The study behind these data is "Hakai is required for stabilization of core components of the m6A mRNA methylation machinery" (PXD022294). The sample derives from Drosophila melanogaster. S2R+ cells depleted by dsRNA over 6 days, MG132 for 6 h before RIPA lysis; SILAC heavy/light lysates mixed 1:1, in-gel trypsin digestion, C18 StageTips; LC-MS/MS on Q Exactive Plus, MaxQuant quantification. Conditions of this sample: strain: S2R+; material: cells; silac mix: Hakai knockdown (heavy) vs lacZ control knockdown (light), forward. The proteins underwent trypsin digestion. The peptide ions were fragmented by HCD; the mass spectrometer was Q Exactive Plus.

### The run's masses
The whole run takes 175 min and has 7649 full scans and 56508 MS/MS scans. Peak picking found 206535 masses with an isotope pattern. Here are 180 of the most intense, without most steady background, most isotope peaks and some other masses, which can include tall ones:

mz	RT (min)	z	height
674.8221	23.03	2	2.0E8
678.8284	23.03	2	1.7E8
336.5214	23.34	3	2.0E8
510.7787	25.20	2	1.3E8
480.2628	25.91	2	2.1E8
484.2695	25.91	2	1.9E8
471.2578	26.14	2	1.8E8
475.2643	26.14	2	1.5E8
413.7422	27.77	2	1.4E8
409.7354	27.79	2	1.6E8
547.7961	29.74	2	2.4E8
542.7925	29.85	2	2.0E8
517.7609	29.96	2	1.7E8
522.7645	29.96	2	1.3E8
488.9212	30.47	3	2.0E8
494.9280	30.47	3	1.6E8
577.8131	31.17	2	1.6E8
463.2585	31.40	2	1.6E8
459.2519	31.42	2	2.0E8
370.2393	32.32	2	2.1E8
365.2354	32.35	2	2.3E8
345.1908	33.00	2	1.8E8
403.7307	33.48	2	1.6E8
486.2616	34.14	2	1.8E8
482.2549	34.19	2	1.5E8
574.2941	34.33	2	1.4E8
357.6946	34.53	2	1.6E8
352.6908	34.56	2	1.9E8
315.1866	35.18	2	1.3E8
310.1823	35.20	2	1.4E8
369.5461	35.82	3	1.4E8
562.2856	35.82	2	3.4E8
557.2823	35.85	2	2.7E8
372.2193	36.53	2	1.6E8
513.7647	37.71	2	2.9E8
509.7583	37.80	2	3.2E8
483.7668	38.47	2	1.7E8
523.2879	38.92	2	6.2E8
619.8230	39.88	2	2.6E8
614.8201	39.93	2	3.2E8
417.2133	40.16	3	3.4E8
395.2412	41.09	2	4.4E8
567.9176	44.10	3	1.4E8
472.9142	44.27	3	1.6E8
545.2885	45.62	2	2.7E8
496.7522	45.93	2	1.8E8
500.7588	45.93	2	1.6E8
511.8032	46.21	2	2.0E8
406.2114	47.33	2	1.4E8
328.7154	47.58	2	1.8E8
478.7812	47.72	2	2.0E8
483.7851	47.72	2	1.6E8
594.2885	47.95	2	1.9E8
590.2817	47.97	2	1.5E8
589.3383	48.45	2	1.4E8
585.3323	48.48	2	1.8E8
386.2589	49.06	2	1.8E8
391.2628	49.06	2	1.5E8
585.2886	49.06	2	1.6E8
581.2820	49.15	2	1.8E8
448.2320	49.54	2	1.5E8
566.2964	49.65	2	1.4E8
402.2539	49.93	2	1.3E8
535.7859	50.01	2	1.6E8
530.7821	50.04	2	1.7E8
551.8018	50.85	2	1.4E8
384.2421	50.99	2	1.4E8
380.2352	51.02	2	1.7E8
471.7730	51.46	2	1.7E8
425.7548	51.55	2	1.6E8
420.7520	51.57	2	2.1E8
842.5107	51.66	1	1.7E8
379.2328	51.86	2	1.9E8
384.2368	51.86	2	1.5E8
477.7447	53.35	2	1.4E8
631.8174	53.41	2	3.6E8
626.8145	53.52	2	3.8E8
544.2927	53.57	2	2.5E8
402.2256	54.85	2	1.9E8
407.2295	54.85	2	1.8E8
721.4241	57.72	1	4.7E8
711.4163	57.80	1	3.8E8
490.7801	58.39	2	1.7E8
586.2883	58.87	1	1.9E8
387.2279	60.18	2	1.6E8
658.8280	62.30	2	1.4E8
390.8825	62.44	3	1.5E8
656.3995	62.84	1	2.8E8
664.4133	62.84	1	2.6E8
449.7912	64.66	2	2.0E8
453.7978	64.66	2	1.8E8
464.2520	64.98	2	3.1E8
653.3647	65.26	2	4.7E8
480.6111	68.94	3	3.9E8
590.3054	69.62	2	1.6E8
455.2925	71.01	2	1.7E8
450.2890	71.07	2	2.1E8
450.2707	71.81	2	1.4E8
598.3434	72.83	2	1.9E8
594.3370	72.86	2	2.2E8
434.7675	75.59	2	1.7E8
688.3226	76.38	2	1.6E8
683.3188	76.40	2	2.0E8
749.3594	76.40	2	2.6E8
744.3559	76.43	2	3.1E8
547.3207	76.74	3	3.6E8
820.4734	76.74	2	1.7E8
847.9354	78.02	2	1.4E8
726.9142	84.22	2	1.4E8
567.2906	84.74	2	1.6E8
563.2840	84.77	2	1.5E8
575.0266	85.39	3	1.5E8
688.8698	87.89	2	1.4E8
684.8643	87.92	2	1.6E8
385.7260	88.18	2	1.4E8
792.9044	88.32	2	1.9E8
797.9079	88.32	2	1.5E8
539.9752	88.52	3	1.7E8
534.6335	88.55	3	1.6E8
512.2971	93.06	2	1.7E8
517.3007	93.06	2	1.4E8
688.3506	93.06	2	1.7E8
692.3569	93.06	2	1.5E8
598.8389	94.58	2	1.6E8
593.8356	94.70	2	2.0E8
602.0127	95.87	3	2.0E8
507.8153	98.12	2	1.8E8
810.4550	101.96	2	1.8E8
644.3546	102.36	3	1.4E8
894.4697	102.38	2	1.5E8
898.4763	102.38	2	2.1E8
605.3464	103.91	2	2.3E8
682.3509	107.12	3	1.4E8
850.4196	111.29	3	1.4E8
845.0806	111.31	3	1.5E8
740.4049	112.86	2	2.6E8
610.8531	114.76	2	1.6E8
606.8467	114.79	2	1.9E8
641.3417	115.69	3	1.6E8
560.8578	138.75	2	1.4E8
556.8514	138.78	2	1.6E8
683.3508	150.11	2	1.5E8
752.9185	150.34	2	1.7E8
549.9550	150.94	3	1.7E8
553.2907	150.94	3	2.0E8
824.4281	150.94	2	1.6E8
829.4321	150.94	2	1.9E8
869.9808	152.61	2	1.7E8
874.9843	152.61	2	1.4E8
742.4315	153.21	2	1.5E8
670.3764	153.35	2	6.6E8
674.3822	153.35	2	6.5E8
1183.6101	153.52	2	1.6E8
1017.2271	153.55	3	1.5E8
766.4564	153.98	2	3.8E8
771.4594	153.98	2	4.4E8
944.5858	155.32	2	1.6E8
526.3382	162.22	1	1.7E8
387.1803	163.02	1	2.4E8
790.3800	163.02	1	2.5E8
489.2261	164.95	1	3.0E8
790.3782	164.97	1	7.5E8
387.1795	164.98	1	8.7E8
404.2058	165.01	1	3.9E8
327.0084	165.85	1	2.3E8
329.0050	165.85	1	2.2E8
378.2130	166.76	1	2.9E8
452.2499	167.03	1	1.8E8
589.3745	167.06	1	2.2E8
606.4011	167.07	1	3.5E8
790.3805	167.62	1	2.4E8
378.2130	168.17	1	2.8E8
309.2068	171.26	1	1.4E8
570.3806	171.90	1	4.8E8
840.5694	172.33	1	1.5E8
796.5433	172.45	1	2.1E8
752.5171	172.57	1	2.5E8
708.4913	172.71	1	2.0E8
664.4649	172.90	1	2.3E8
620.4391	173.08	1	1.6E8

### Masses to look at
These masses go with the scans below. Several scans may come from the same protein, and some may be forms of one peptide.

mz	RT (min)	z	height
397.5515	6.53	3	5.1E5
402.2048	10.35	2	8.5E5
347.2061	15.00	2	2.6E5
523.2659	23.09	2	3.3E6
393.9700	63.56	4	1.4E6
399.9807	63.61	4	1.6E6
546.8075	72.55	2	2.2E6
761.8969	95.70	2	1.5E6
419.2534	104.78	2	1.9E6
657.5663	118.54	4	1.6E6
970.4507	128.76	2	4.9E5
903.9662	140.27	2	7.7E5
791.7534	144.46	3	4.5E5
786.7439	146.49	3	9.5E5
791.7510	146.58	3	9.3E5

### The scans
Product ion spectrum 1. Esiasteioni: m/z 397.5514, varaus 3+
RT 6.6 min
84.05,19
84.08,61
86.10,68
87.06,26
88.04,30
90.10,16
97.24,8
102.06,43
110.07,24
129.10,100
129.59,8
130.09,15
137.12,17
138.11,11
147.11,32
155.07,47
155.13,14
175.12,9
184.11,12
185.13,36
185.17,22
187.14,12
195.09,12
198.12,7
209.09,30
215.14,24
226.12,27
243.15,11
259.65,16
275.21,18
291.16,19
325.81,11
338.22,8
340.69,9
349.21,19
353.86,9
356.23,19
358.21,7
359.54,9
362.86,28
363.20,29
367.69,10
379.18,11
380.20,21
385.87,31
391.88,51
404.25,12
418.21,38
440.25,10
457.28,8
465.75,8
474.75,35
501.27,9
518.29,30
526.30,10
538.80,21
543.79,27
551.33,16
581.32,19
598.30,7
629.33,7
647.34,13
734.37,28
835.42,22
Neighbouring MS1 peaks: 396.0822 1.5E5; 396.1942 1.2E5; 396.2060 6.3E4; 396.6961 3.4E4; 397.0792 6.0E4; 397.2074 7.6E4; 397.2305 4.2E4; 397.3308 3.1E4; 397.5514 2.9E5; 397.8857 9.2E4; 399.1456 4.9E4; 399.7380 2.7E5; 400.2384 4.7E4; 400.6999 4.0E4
Ranking:
#1 NKITSENEKK: secure, 99%
Source protein: ATP-binding cassette sub-family F member 2 (Dmel\CG9281, Q9VXR5)
Fragment matches: 84.05 -> immonium E-H2O | 84.08 -> immonium K-NH3 | 86.10 -> immonium L/I | 87.06 -> a1 | 102.06 -> immonium E | 129.10 -> y1-H2O | 129.59 -> y2-NH3++ | 130.09 -> y1-NH3 | 138.11 -> y2++ | 147.11 -> y1 | 187.14 -> internal IT-CO | 215.14 -> internal IT | 226.12 -> b2-NH3 | 243.15 -> b2 | 259.65 -> y4++ | 275.21 -> y2 | 338.22 -> b3-H2O | 356.23 -> b3 | 359.54 -> y9+++ | 367.69 -> y6++ | 391.88 -> parent-NH3+++ | 404.25 -> y3 | 418.21 -> y7++ | 440.25 -> b4-NH3 | 457.28 -> b4 | 465.75 -> y8-H2O++ | 474.75 -> y8++ | 501.27 -> y4-NH3 | 518.29 -> y4 | 526.30 -> b5-H2O | 538.80 -> y9++ | 629.33 -> y5-H2O | 647.34 -> y5 | 734.37 -> y6 | 835.42 -> y7

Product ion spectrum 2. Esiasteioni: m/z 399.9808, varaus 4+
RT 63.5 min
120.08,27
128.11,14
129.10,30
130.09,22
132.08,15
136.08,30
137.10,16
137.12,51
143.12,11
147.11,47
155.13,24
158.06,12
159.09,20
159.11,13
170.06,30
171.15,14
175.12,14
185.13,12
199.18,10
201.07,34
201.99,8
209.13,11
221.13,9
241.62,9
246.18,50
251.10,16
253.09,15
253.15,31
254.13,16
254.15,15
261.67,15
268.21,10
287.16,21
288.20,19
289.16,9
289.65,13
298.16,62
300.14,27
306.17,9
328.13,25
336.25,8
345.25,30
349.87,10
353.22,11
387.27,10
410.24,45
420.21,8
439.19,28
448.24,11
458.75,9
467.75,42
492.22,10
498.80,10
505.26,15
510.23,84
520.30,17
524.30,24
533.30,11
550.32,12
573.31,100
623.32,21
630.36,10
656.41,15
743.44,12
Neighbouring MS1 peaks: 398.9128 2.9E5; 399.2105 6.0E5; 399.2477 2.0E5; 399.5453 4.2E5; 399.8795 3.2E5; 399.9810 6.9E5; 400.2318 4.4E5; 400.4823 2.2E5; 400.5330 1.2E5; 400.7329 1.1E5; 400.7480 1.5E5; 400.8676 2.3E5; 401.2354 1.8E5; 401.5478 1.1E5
Ranking:
#1 WK[+8.0142]GGILDYK[+8.0142]DHLK[+8.0142]: secure, 99%
Source protein: ATP-binding cassette sub-family F member 2 (Dmel\CG9281, Q9VXR5)
Fragment matches: 136.08 -> immonium Y | 137.12 -> y1-H2O | 155.13 -> y1 | 159.09 -> immonium W | 268.21 -> y2 | 306.17 -> b2-NH3 | 349.87 -> y8+++ | 410.24 -> y6++ | 420.21 -> b4-NH3 | 458.75 -> y7-H2O++ | 467.75 -> y7++ | 520.30 -> y4 | 524.30 -> y8++ | 533.30 -> b5-NH3 | 550.32 -> b5 | 656.41 -> y5

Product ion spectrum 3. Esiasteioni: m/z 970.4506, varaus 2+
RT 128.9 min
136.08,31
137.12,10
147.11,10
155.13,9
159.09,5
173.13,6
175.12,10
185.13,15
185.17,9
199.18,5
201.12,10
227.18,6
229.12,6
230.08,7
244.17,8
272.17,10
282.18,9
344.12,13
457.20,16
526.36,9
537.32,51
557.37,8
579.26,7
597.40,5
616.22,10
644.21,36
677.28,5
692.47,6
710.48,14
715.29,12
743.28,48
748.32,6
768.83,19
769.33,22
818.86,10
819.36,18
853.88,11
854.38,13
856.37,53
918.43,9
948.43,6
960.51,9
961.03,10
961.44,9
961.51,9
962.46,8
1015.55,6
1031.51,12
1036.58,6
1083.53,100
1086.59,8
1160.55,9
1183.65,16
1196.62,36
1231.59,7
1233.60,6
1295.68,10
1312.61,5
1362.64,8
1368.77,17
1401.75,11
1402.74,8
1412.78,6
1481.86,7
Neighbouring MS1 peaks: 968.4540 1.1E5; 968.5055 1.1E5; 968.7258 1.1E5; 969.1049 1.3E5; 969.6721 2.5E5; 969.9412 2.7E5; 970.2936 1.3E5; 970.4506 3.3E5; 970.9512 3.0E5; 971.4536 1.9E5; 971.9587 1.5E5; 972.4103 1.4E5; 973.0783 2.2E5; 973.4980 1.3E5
Ranking:
#1 C[+125.0477]YDHVIPENAVLC[+125.0477]GR selected as M+1: probable, 85%
Source protein: SD23764p (CG3884, Q7JR80)
Fragment matches: 136.08 -> immonium Y | 175.12 -> y1 | 616.22 -> a4 | 644.21 -> b4 | 715.29 -> a5 | 743.28 -> b5 | 854.38 -> b13++ | 856.37 -> b6 | 961.44 -> parent-NH3++ | 1083.53 -> y9 | 1196.62 -> y10 | 1295.68 -> y11

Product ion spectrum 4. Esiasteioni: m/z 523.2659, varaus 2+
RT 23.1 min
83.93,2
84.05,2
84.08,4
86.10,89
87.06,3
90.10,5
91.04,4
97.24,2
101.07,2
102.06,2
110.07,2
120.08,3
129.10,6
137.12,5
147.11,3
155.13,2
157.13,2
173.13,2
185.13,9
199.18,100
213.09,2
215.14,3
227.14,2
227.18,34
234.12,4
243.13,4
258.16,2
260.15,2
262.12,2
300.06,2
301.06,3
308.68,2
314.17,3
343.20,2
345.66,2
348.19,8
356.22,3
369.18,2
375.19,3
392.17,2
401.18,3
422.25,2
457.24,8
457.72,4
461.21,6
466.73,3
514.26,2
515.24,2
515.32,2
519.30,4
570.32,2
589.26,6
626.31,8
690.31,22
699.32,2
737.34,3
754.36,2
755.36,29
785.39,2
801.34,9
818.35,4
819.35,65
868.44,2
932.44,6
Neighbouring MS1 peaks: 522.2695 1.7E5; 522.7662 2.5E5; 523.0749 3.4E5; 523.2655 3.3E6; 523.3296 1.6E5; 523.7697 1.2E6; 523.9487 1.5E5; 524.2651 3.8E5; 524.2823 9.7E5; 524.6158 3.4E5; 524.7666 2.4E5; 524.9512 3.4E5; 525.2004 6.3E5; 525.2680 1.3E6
Ranking: not identified

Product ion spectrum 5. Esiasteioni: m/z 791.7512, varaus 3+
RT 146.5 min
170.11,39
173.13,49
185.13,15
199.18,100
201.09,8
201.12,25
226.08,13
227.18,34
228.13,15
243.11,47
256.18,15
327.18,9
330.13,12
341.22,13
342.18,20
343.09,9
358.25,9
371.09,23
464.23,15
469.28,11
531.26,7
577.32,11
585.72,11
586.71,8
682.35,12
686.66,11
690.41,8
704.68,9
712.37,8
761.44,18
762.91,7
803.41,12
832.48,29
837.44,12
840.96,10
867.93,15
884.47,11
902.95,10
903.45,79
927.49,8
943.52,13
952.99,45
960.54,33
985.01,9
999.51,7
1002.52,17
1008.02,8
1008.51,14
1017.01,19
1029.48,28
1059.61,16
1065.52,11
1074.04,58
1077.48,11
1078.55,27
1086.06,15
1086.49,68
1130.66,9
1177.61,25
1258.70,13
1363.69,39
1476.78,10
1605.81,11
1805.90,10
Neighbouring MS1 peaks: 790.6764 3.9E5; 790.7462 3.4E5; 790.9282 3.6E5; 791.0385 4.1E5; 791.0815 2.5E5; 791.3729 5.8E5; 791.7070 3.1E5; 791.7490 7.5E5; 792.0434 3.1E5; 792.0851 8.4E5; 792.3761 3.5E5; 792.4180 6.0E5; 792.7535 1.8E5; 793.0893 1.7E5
Ranking:
#1 LINQVAEEIWVC[+125.0477]EK[+8.0142]ETVTK[+8.0142]: secure, 99%
Source protein: ATP-binding cassette sub-family F member 2 (Dmel\CG9281, Q9VXR5)
Fragment matches: 173.13 -> internal TV-CO | 199.18 -> a2 | 201.09 -> internal AE | 201.12 -> internal TV | 227.18 -> b2 | 228.13 -> internal IN | 243.11 -> internal NQ | 256.18 -> y2 | 330.13 -> internal AEE | 341.22 -> b3 | 342.18 -> internal NQV | 469.28 -> b4 | 531.26 -> y8-NH3++ | 682.35 -> y10++ | 803.41 -> y12++ | 832.48 -> y7-H2O | 867.93 -> y13++ | 903.45 -> y14++ | 952.99 -> y15++ | 1008.02 -> y16-H2O++ | 1008.51 -> y16-NH3++ | 1017.01 -> y16++ | 1065.52 -> y17-NH3++ | 1074.04 -> y17++ | 1078.55 -> y8 | 1177.61 -> y9 | 1363.69 -> y10 | 1476.78 -> y11 | 1605.81 -> y12 | 1805.90 -> y14

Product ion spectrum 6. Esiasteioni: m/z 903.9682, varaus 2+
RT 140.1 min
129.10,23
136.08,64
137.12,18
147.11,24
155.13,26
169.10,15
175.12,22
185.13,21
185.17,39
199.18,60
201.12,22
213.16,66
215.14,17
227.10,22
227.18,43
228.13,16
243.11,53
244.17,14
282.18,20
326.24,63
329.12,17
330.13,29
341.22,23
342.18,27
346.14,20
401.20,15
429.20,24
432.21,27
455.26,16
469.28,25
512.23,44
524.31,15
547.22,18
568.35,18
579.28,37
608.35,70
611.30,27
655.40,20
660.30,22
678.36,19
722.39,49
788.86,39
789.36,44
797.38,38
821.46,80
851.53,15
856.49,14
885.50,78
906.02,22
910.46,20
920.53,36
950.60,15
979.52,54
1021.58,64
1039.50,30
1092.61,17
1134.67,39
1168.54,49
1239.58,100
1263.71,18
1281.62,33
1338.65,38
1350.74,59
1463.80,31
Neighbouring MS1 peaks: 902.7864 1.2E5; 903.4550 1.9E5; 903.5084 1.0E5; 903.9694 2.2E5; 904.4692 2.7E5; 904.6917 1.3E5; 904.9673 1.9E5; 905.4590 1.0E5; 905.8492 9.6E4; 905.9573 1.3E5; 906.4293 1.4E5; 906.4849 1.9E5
Relative to scan 5, this peptide measures about 566.31 Da lighter. Shared peaks include that scan's b2, b3 and b4. Moved by the same mass: that scan's y8 to 512.23 (y3 here), y9 to 611.30 (y4 here), y10 to 797.38 (y5 here), y11 to 910.46 (y6 here), y12 to 1039.50 (y7 here).
Ranking:
#1 LINQVAEEIWVC[+125.0477]EK[+8.0142]: secure, 99%
Source protein: ATP-binding cassette sub-family F member 2 (Dmel\CG9281, Q9VXR5)
Fragment matches: 137.12 -> y1-H2O | 155.13 -> y1 | 199.18 -> a2 | 227.18 -> b2 | 330.13 -> internal AEE | 341.22 -> b3 | 342.18 -> internal NQV | 429.20 -> internal VAEE | 455.26 -> internal INQV | 469.28 -> b4 | 512.23 -> y3 | 568.35 -> b5 | 611.30 -> y4 | 797.38 -> y5 | 910.46 -> y6 | 1039.50 -> y7 | 1168.54 -> y8 | 1239.58 -> y9 | 1338.65 -> y10

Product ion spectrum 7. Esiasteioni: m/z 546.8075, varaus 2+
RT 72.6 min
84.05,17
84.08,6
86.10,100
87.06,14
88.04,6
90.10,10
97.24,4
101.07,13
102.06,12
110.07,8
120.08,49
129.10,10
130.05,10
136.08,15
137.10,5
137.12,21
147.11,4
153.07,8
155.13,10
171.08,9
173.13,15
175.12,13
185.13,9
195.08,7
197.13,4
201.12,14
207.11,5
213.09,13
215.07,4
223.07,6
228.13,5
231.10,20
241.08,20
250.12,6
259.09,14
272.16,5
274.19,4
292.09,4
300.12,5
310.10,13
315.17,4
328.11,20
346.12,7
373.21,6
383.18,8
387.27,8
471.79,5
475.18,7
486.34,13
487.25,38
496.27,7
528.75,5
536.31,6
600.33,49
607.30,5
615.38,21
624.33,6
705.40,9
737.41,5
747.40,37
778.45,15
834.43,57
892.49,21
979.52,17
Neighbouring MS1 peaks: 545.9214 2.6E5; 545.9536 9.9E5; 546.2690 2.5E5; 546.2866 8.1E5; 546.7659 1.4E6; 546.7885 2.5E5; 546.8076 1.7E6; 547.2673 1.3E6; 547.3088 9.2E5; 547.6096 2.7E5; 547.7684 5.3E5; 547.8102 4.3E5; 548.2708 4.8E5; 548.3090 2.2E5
Ranking:
#1 LSNYEVLVR: secure, 99%
Source protein: SD23764p (CG3884, Q7JR80)
Fragment matches: 84.05 -> immonium E-H2O | 86.10 -> immonium L/I | 87.06 -> immonium N | 102.06 -> immonium E | 136.08 -> immonium Y | 173.13 -> a2 | 175.12 -> y1 | 201.12 -> b2 | 274.19 -> y2 | 315.17 -> b3 | 387.27 -> y3 | 486.34 -> y4 | 615.38 -> y5 | 778.45 -> y6 | 892.49 -> y7 | 979.52 -> y8

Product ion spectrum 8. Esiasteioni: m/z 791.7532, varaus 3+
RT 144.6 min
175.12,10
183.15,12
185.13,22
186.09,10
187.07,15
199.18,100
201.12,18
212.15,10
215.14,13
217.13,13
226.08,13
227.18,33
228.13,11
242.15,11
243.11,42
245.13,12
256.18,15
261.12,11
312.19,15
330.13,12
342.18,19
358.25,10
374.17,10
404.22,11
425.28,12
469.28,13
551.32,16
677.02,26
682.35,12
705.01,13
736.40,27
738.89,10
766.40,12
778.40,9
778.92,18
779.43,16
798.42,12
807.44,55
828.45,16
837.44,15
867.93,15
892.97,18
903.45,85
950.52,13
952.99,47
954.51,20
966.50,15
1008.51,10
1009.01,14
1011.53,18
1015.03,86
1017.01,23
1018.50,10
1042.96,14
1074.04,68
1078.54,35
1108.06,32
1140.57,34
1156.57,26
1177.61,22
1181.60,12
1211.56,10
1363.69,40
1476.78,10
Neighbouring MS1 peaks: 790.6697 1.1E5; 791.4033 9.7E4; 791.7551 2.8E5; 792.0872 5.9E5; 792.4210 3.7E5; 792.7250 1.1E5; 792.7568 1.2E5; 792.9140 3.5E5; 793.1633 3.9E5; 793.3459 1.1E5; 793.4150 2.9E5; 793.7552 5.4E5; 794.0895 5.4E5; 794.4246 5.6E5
Same precursor as scan 5, but 2 min earlier. Shared peaks include scan 5's y10, y10++, y11, y13++, y14++, y15++, y16++ and y17++.
Ranking:
#1 LINQVAEEIWVC[+125.0477]EK[+8.0142]ETVTK[+8.0142]: secure, 99%
Source protein: ATP-binding cassette sub-family F member 2 (Dmel\CG9281, Q9VXR5)
Fragment matches: 199.18 -> a2 | 227.18 -> b2 | 256.18 -> y2 | 330.13 -> internal AEE | 342.18 -> internal NQV | 469.28 -> b4 | 551.32 -> b5-NH3 | 682.35 -> y10++ | 738.89 -> y11++ | 867.93 -> y13++ | 903.45 -> y14++ | 952.99 -> y15++ | 1008.51 -> y16-NH3++ | 1009.01 -> y16-NH3++ M+1 | 1017.01 -> y16++ | 1074.04 -> y17++ | 1078.54 -> y8 | 1177.61 -> y9 | 1363.69 -> y10 | 1476.78 -> y11

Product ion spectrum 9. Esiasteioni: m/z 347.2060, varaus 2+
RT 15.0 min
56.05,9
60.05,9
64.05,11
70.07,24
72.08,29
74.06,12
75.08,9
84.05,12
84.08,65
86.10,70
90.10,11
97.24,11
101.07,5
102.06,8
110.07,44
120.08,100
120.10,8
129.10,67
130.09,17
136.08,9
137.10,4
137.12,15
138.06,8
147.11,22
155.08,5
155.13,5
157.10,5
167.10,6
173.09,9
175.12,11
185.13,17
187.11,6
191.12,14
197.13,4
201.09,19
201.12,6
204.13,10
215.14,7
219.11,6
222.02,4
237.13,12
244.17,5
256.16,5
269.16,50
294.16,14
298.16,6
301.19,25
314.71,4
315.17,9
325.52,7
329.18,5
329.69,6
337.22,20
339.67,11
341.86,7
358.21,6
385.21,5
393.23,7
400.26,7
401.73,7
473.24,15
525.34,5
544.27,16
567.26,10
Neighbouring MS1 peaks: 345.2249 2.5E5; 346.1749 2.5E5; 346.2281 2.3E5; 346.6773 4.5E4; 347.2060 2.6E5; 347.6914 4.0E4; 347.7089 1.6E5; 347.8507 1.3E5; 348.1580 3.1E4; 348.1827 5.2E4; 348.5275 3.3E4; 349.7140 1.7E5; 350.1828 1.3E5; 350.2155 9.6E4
Ranking:
#1 GVHVPGK: secure, 98%
Source protein: SD23764p (CG3884, Q7JR80)
Fragment matches: 70.07 -> immonium P | 72.08 -> immonium V | 84.08 -> immonium K-NH3 | 110.07 -> immonium H | 129.10 -> a2 | 130.09 -> y1-NH3 | 147.11 -> y1 | 157.10 -> b2 | 187.11 -> y2-NH3 | 204.13 -> y2 | 269.16 -> y5++ | 294.16 -> b3 | 301.19 -> y3 | 393.23 -> b4 | 400.26 -> y4

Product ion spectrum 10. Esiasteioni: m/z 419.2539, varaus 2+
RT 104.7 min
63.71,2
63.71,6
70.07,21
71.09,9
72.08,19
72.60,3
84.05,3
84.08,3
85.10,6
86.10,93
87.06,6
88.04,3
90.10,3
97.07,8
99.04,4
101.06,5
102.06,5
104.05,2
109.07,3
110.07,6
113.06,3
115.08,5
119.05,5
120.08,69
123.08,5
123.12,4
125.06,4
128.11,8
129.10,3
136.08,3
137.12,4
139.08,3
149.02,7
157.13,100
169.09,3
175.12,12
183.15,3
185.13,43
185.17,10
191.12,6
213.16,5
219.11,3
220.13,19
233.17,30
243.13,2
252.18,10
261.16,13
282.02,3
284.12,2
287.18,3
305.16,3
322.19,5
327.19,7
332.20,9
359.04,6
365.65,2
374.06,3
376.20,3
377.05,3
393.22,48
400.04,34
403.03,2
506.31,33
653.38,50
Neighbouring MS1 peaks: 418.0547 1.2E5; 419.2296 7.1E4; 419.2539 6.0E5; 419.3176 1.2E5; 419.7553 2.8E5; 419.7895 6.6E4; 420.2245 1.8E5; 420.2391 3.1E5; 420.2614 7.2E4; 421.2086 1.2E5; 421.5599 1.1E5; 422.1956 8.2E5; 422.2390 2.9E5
Ranking:
#1 ALFIAFR: favoured, 70%
Source protein: SD23764p (CG3884, Q7JR80), if the peptide is right
Fragment matches: 86.10 -> immonium L/I | 120.08 -> immonium F | 157.13 -> a2 | 175.12 -> y1 | 185.13 -> b2 | 191.12 -> internal AF-CO | 219.11 -> internal AF | 233.17 -> internal LF-CO | 261.16 -> internal LF | 305.16 -> y2-NH3 | 322.19 -> y2 | 327.19 -> y5++ | 332.20 -> b3 | 376.20 -> y3-NH3 | 393.22 -> y3 | 506.31 -> y4 | 653.38 -> y5

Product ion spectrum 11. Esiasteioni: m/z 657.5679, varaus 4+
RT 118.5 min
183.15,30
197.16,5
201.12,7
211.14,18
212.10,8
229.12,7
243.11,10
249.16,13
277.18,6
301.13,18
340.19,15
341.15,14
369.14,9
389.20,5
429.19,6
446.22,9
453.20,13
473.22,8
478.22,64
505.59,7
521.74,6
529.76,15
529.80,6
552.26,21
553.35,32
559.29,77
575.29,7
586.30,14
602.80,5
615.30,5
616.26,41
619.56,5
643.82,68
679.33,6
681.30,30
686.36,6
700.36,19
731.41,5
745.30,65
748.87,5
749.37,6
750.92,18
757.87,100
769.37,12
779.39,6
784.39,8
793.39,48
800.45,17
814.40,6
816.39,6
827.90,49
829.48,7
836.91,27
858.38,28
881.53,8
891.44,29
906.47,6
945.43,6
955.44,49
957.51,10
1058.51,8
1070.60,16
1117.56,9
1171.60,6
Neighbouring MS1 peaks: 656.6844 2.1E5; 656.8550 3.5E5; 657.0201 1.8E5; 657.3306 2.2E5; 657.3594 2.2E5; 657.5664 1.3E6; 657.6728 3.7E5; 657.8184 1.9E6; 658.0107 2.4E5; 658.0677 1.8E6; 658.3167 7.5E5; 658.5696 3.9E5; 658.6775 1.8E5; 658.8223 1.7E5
Ranking:
#1 YHQHLHELLDLDASPLEYMM[+15.9949]R: uncertain, 55%
#2 YHQHLHELLDLDASPLEYM[+15.9949]MR: uncertain, 40%
Same sequence; the site is what is uncertain.
Source protein: ATP-binding cassette sub-family F member 2 (Dmel\CG9281, Q9VXR5)
Fragment matches, assuming the first: 183.15 -> internal PL-CO | 201.12 -> internal LD-CO | 211.14 -> internal PL | 229.12 -> internal LD | 301.13 -> b2 | 340.19 -> internal PLE | 389.20 -> y3-CH4SO | 429.19 -> b3 | 446.22 -> y7-CH4SO++ | 453.20 -> y3 | 473.22 -> b7++ | 478.22 -> y7++ | 505.59 -> b12+++ | 521.74 -> y8++ | 529.76 -> b8++ | 552.26 -> y4-CH4SO | 586.30 -> b9++ | 616.26 -> y4 | 643.82 -> b10++ | 679.33 -> b5 | 681.30 -> y5-CH4SO | 700.36 -> b11++ | 745.30 -> y5 | 748.87 -> b12-H2O++ | 749.37 -> b12-NH3++ | 757.87 -> b12++ | 769.37 -> b19+++ | 784.39 -> b13-H2O++ | 793.39 -> b13++ | 816.39 -> b6 | 827.90 -> b14-H2O++ | 836.91 -> b14++ | 858.38 -> y6 | 891.44 -> y7-CH4SO | 945.43 -> b7 | 955.44 -> y7 | 1058.51 -> b8 | 1171.60 -> b9

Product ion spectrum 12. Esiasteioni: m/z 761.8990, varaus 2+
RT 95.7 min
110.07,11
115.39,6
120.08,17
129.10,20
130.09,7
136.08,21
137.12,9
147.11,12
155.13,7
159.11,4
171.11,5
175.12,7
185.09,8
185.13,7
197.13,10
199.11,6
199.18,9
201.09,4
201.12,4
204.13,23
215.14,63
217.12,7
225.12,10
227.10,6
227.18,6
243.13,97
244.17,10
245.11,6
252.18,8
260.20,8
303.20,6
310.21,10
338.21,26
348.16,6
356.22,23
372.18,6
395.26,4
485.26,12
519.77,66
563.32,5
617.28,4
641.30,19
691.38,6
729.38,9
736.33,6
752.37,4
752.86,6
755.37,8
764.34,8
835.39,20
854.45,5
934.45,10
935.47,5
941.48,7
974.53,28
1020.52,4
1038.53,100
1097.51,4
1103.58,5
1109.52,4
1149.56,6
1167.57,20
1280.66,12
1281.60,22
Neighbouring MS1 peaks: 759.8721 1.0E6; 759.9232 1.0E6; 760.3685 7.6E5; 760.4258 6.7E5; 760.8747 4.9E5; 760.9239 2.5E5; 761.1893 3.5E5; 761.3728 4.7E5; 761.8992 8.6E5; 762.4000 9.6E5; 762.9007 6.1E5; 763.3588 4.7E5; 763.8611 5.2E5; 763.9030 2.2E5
Ranking:
#1 EIIEPSYQM[+15.9949]LVGK: secure, 99%
Source protein: SD23764p (CG3884, Q7JR80)
Fragment matches: 129.10 -> y1-H2O | 130.09 -> y1-NH3 | 136.08 -> immonium Y | 147.11 -> y1 | 185.09 -> internal PS | 199.11 -> internal EP-CO | 199.18 -> internal II-CO | 204.13 -> y2 | 215.14 -> a2 | 225.12 -> b2-H2O | 227.10 -> internal EP | 227.18 -> internal II | 243.13 -> b2 | 303.20 -> y3 | 338.21 -> b3-H2O | 348.16 -> internal PSY | 356.22 -> b3 | 485.26 -> b4 | 519.77 -> y9++ | 563.32 -> y5 | 691.38 -> y6 | 736.33 -> internal PSYQM[+15.9949]L | 854.45 -> y7 | 941.48 -> y8 | 974.53 -> y9-CH4SO | 1020.52 -> y9-H2O | 1038.53 -> y9 | 1149.56 -> y10-H2O | 1167.57 -> y10 | 1280.66 -> y11

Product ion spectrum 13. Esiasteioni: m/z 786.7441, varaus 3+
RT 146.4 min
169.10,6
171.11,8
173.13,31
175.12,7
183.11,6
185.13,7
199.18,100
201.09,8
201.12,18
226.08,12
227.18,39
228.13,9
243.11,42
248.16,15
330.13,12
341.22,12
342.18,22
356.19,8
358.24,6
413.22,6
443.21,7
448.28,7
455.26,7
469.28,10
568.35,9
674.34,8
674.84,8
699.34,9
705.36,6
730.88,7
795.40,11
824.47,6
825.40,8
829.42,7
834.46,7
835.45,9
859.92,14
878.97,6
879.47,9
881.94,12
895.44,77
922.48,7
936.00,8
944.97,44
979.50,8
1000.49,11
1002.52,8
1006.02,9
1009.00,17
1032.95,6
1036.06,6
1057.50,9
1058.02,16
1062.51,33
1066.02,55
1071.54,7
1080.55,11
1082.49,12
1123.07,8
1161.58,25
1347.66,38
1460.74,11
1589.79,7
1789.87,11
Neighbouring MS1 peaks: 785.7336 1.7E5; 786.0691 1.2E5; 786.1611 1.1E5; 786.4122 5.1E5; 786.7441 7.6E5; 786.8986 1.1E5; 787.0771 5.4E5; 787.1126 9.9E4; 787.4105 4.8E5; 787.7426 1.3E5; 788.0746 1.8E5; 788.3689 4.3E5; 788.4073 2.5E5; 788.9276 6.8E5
Ranking:
#1 LINQVAEEIWVC[+125.0477]EKETVTK selected as M+1: secure, 99%
Source protein: ATP-binding cassette sub-family F member 2 (Dmel\CG9281, Q9VXR5)
Fragment matches: 171.11 -> internal VA | 173.13 -> internal TV-CO | 183.11 -> internal TV-H2O | 199.18 -> a2 | 201.09 -> internal AE | 201.12 -> internal TV | 227.18 -> b2 | 228.13 -> internal IN | 243.11 -> internal NQ | 248.16 -> y2 | 330.13 -> internal AEE | 341.22 -> b3 | 342.18 -> internal NQV | 356.19 -> internal INQ | 413.22 -> internal NQVA | 443.21 -> internal AEEI | 448.28 -> y4 | 455.26 -> internal INQV | 469.28 -> b4 | 568.35 -> b5 | 674.34 -> y10++ | 674.84 -> y10++ M+1 | 730.88 -> y11++ | 795.40 -> y12++ | 834.46 -> y7 | 859.92 -> y13++ | 881.94 -> b14-H2O++ | 895.44 -> y14++ | 944.97 -> y15++ | 1000.49 -> y16-NH3++ | 1009.00 -> y16++ | 1057.50 -> y17-NH3++ | 1062.51 -> y8 | 1066.02 -> y17++ | 1161.58 -> y9 | 1347.66 -> y10 | 1460.74 -> y11 | 1589.79 -> y12 | 1789.87 -> y14

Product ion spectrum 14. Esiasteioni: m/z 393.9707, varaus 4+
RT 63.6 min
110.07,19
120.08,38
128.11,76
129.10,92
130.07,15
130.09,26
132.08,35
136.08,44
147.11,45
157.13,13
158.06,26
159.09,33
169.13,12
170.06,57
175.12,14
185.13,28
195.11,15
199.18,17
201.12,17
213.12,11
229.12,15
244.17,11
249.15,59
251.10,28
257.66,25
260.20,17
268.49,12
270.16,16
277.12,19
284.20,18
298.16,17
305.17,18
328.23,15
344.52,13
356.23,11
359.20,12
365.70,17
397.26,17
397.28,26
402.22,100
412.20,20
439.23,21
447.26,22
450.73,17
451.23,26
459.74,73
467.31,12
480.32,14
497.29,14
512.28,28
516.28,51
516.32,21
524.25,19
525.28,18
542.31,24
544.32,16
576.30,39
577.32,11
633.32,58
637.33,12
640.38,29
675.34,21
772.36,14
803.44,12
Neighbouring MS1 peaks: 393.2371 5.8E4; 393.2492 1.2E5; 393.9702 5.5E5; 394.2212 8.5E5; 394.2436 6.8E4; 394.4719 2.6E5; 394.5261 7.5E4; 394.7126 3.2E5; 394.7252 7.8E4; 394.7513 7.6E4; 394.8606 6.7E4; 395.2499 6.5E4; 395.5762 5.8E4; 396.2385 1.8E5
Ranking:
#1 WKGGILDYKDHLK: secure, 99%
Source protein: ATP-binding cassette sub-family F member 2 (Dmel\CG9281, Q9VXR5)
Fragment matches: 110.07 -> immonium H | 129.10 -> y1-H2O | 130.09 -> y1-NH3 | 136.08 -> immonium Y | 147.11 -> y1 | 159.09 -> immonium W | 260.20 -> y2 | 268.49 -> y6+++ | 284.20 -> internal GIL | 298.16 -> b2-NH3 | 344.52 -> y8+++ | 356.23 -> internal KGGI | 397.26 -> y3 | 402.22 -> y6++ | 412.20 -> b4-NH3 | 450.73 -> y7-H2O++ | 459.74 -> y7++ | 512.28 -> y4 | 516.28 -> y8++ | 525.28 -> b5-NH3 | 542.31 -> b5 | 640.38 -> y5 | 803.44 -> y6

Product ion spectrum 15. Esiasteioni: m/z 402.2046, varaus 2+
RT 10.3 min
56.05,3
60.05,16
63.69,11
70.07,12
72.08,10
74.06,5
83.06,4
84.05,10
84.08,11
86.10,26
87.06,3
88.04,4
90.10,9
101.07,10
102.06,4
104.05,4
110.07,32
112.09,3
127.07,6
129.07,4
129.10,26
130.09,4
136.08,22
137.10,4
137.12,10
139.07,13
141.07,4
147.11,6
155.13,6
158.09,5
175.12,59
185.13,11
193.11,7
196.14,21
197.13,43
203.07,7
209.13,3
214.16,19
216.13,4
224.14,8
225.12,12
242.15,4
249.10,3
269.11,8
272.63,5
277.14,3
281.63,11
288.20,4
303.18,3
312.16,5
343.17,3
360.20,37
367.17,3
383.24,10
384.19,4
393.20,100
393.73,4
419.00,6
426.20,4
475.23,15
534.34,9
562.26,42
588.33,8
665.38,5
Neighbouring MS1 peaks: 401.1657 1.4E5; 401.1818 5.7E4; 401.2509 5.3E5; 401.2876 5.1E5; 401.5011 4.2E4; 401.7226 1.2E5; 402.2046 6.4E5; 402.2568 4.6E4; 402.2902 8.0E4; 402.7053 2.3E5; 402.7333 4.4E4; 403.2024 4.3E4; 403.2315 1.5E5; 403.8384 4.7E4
Ranking:
#1 QLSDGQR: secure, 99%
Source protein: ATP-binding cassette sub-family F member 2 (Dmel\CG9281, Q9VXR5)
Fragment matches: 60.05 -> immonium S | 84.05 -> immonium Q-NH3 | 86.10 -> immonium L/I | 88.04 -> immonium D | 101.07 -> a1 | 112.09 -> immonium R-NH3 | 158.09 -> y1-NH3 | 175.12 -> y1 | 203.07 -> internal SD | 214.16 -> a2 | 224.14 -> b2-H2O | 225.12 -> b2-NH3 | 242.15 -> b2 | 272.63 -> y5-H2O++ | 281.63 -> y5++ | 303.18 -> y2 | 312.16 -> b3-NH3 | 343.17 -> y3-NH3 | 360.20 -> y3 | 393.20 -> parent-H2O++ | 426.20 -> b4-H2O | 475.23 -> y4 | 562.26 -> y5

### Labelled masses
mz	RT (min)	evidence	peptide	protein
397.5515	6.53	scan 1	NKITSENEKK	ATP-binding cassette sub-family F member 2 (Q9VXR5)
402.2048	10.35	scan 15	QLSDGQR	ATP-binding cassette sub-family F member 2 (Q9VXR5)
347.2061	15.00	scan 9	GVHVPGK	SD23764p (Q7JR80)
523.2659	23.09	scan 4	no label	-
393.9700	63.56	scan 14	WKGGILDYKDHLK	ATP-binding cassette sub-family F member 2 (Q9VXR5)
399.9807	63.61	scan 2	WK[+8.0142]GGILDYK[+8.0142]DHLK[+8.0142]	ATP-binding cassette sub-family F member 2 (Q9VXR5)
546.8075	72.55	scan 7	LSNYEVLVR	SD23764p (Q7JR80)
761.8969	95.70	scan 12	EIIEPSYQM[+15.9949]LVGK	SD23764p (Q7JR80)
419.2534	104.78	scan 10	ALFIAFR (uncertain)	SD23764p (Q7JR80), if the peptide is right
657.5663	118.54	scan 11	YHQHLHELLDLDASPLEYMM[+15.9949]R (site uncertain)	ATP-binding cassette sub-family F member 2 (Q9VXR5)
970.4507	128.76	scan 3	C[+125.0477]YDHVIPENAVLC[+125.0477]GR selected as M+1	SD23764p (Q7JR80)
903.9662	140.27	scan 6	LINQVAEEIWVC[+125.0477]EK[+8.0142]	ATP-binding cassette sub-family F member 2 (Q9VXR5)
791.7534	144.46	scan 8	LINQVAEEIWVC[+125.0477]EK[+8.0142]ETVTK[+8.0142]	ATP-binding cassette sub-family F member 2 (Q9VXR5)
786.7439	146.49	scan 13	LINQVAEEIWVC[+125.0477]EKETVTK selected as M+1	ATP-binding cassette sub-family F member 2 (Q9VXR5)
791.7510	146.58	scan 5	LINQVAEEIWVC[+125.0477]EK[+8.0142]ETVTK[+8.0142]	ATP-binding cassette sub-family F member 2 (Q9VXR5)

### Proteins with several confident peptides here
- Scans 1, 2, 5, 6, 8, 11, 13, 14 and 15: 6 peptides of ATP-binding cassette sub-family F member 2 (Dmel\CG9281, Q9VXR5). These scans cover residues 455-475, 506-512 and 565-606 of its 611 residues.
- Scans 3, 7, 9 and 12: 4 peptides of SD23764p (CG3884, Q7JR80). These scans cover residues 80-94, 359-365, 381-393 and 456-464 of its 478 residues. Scan 10 may belong here too.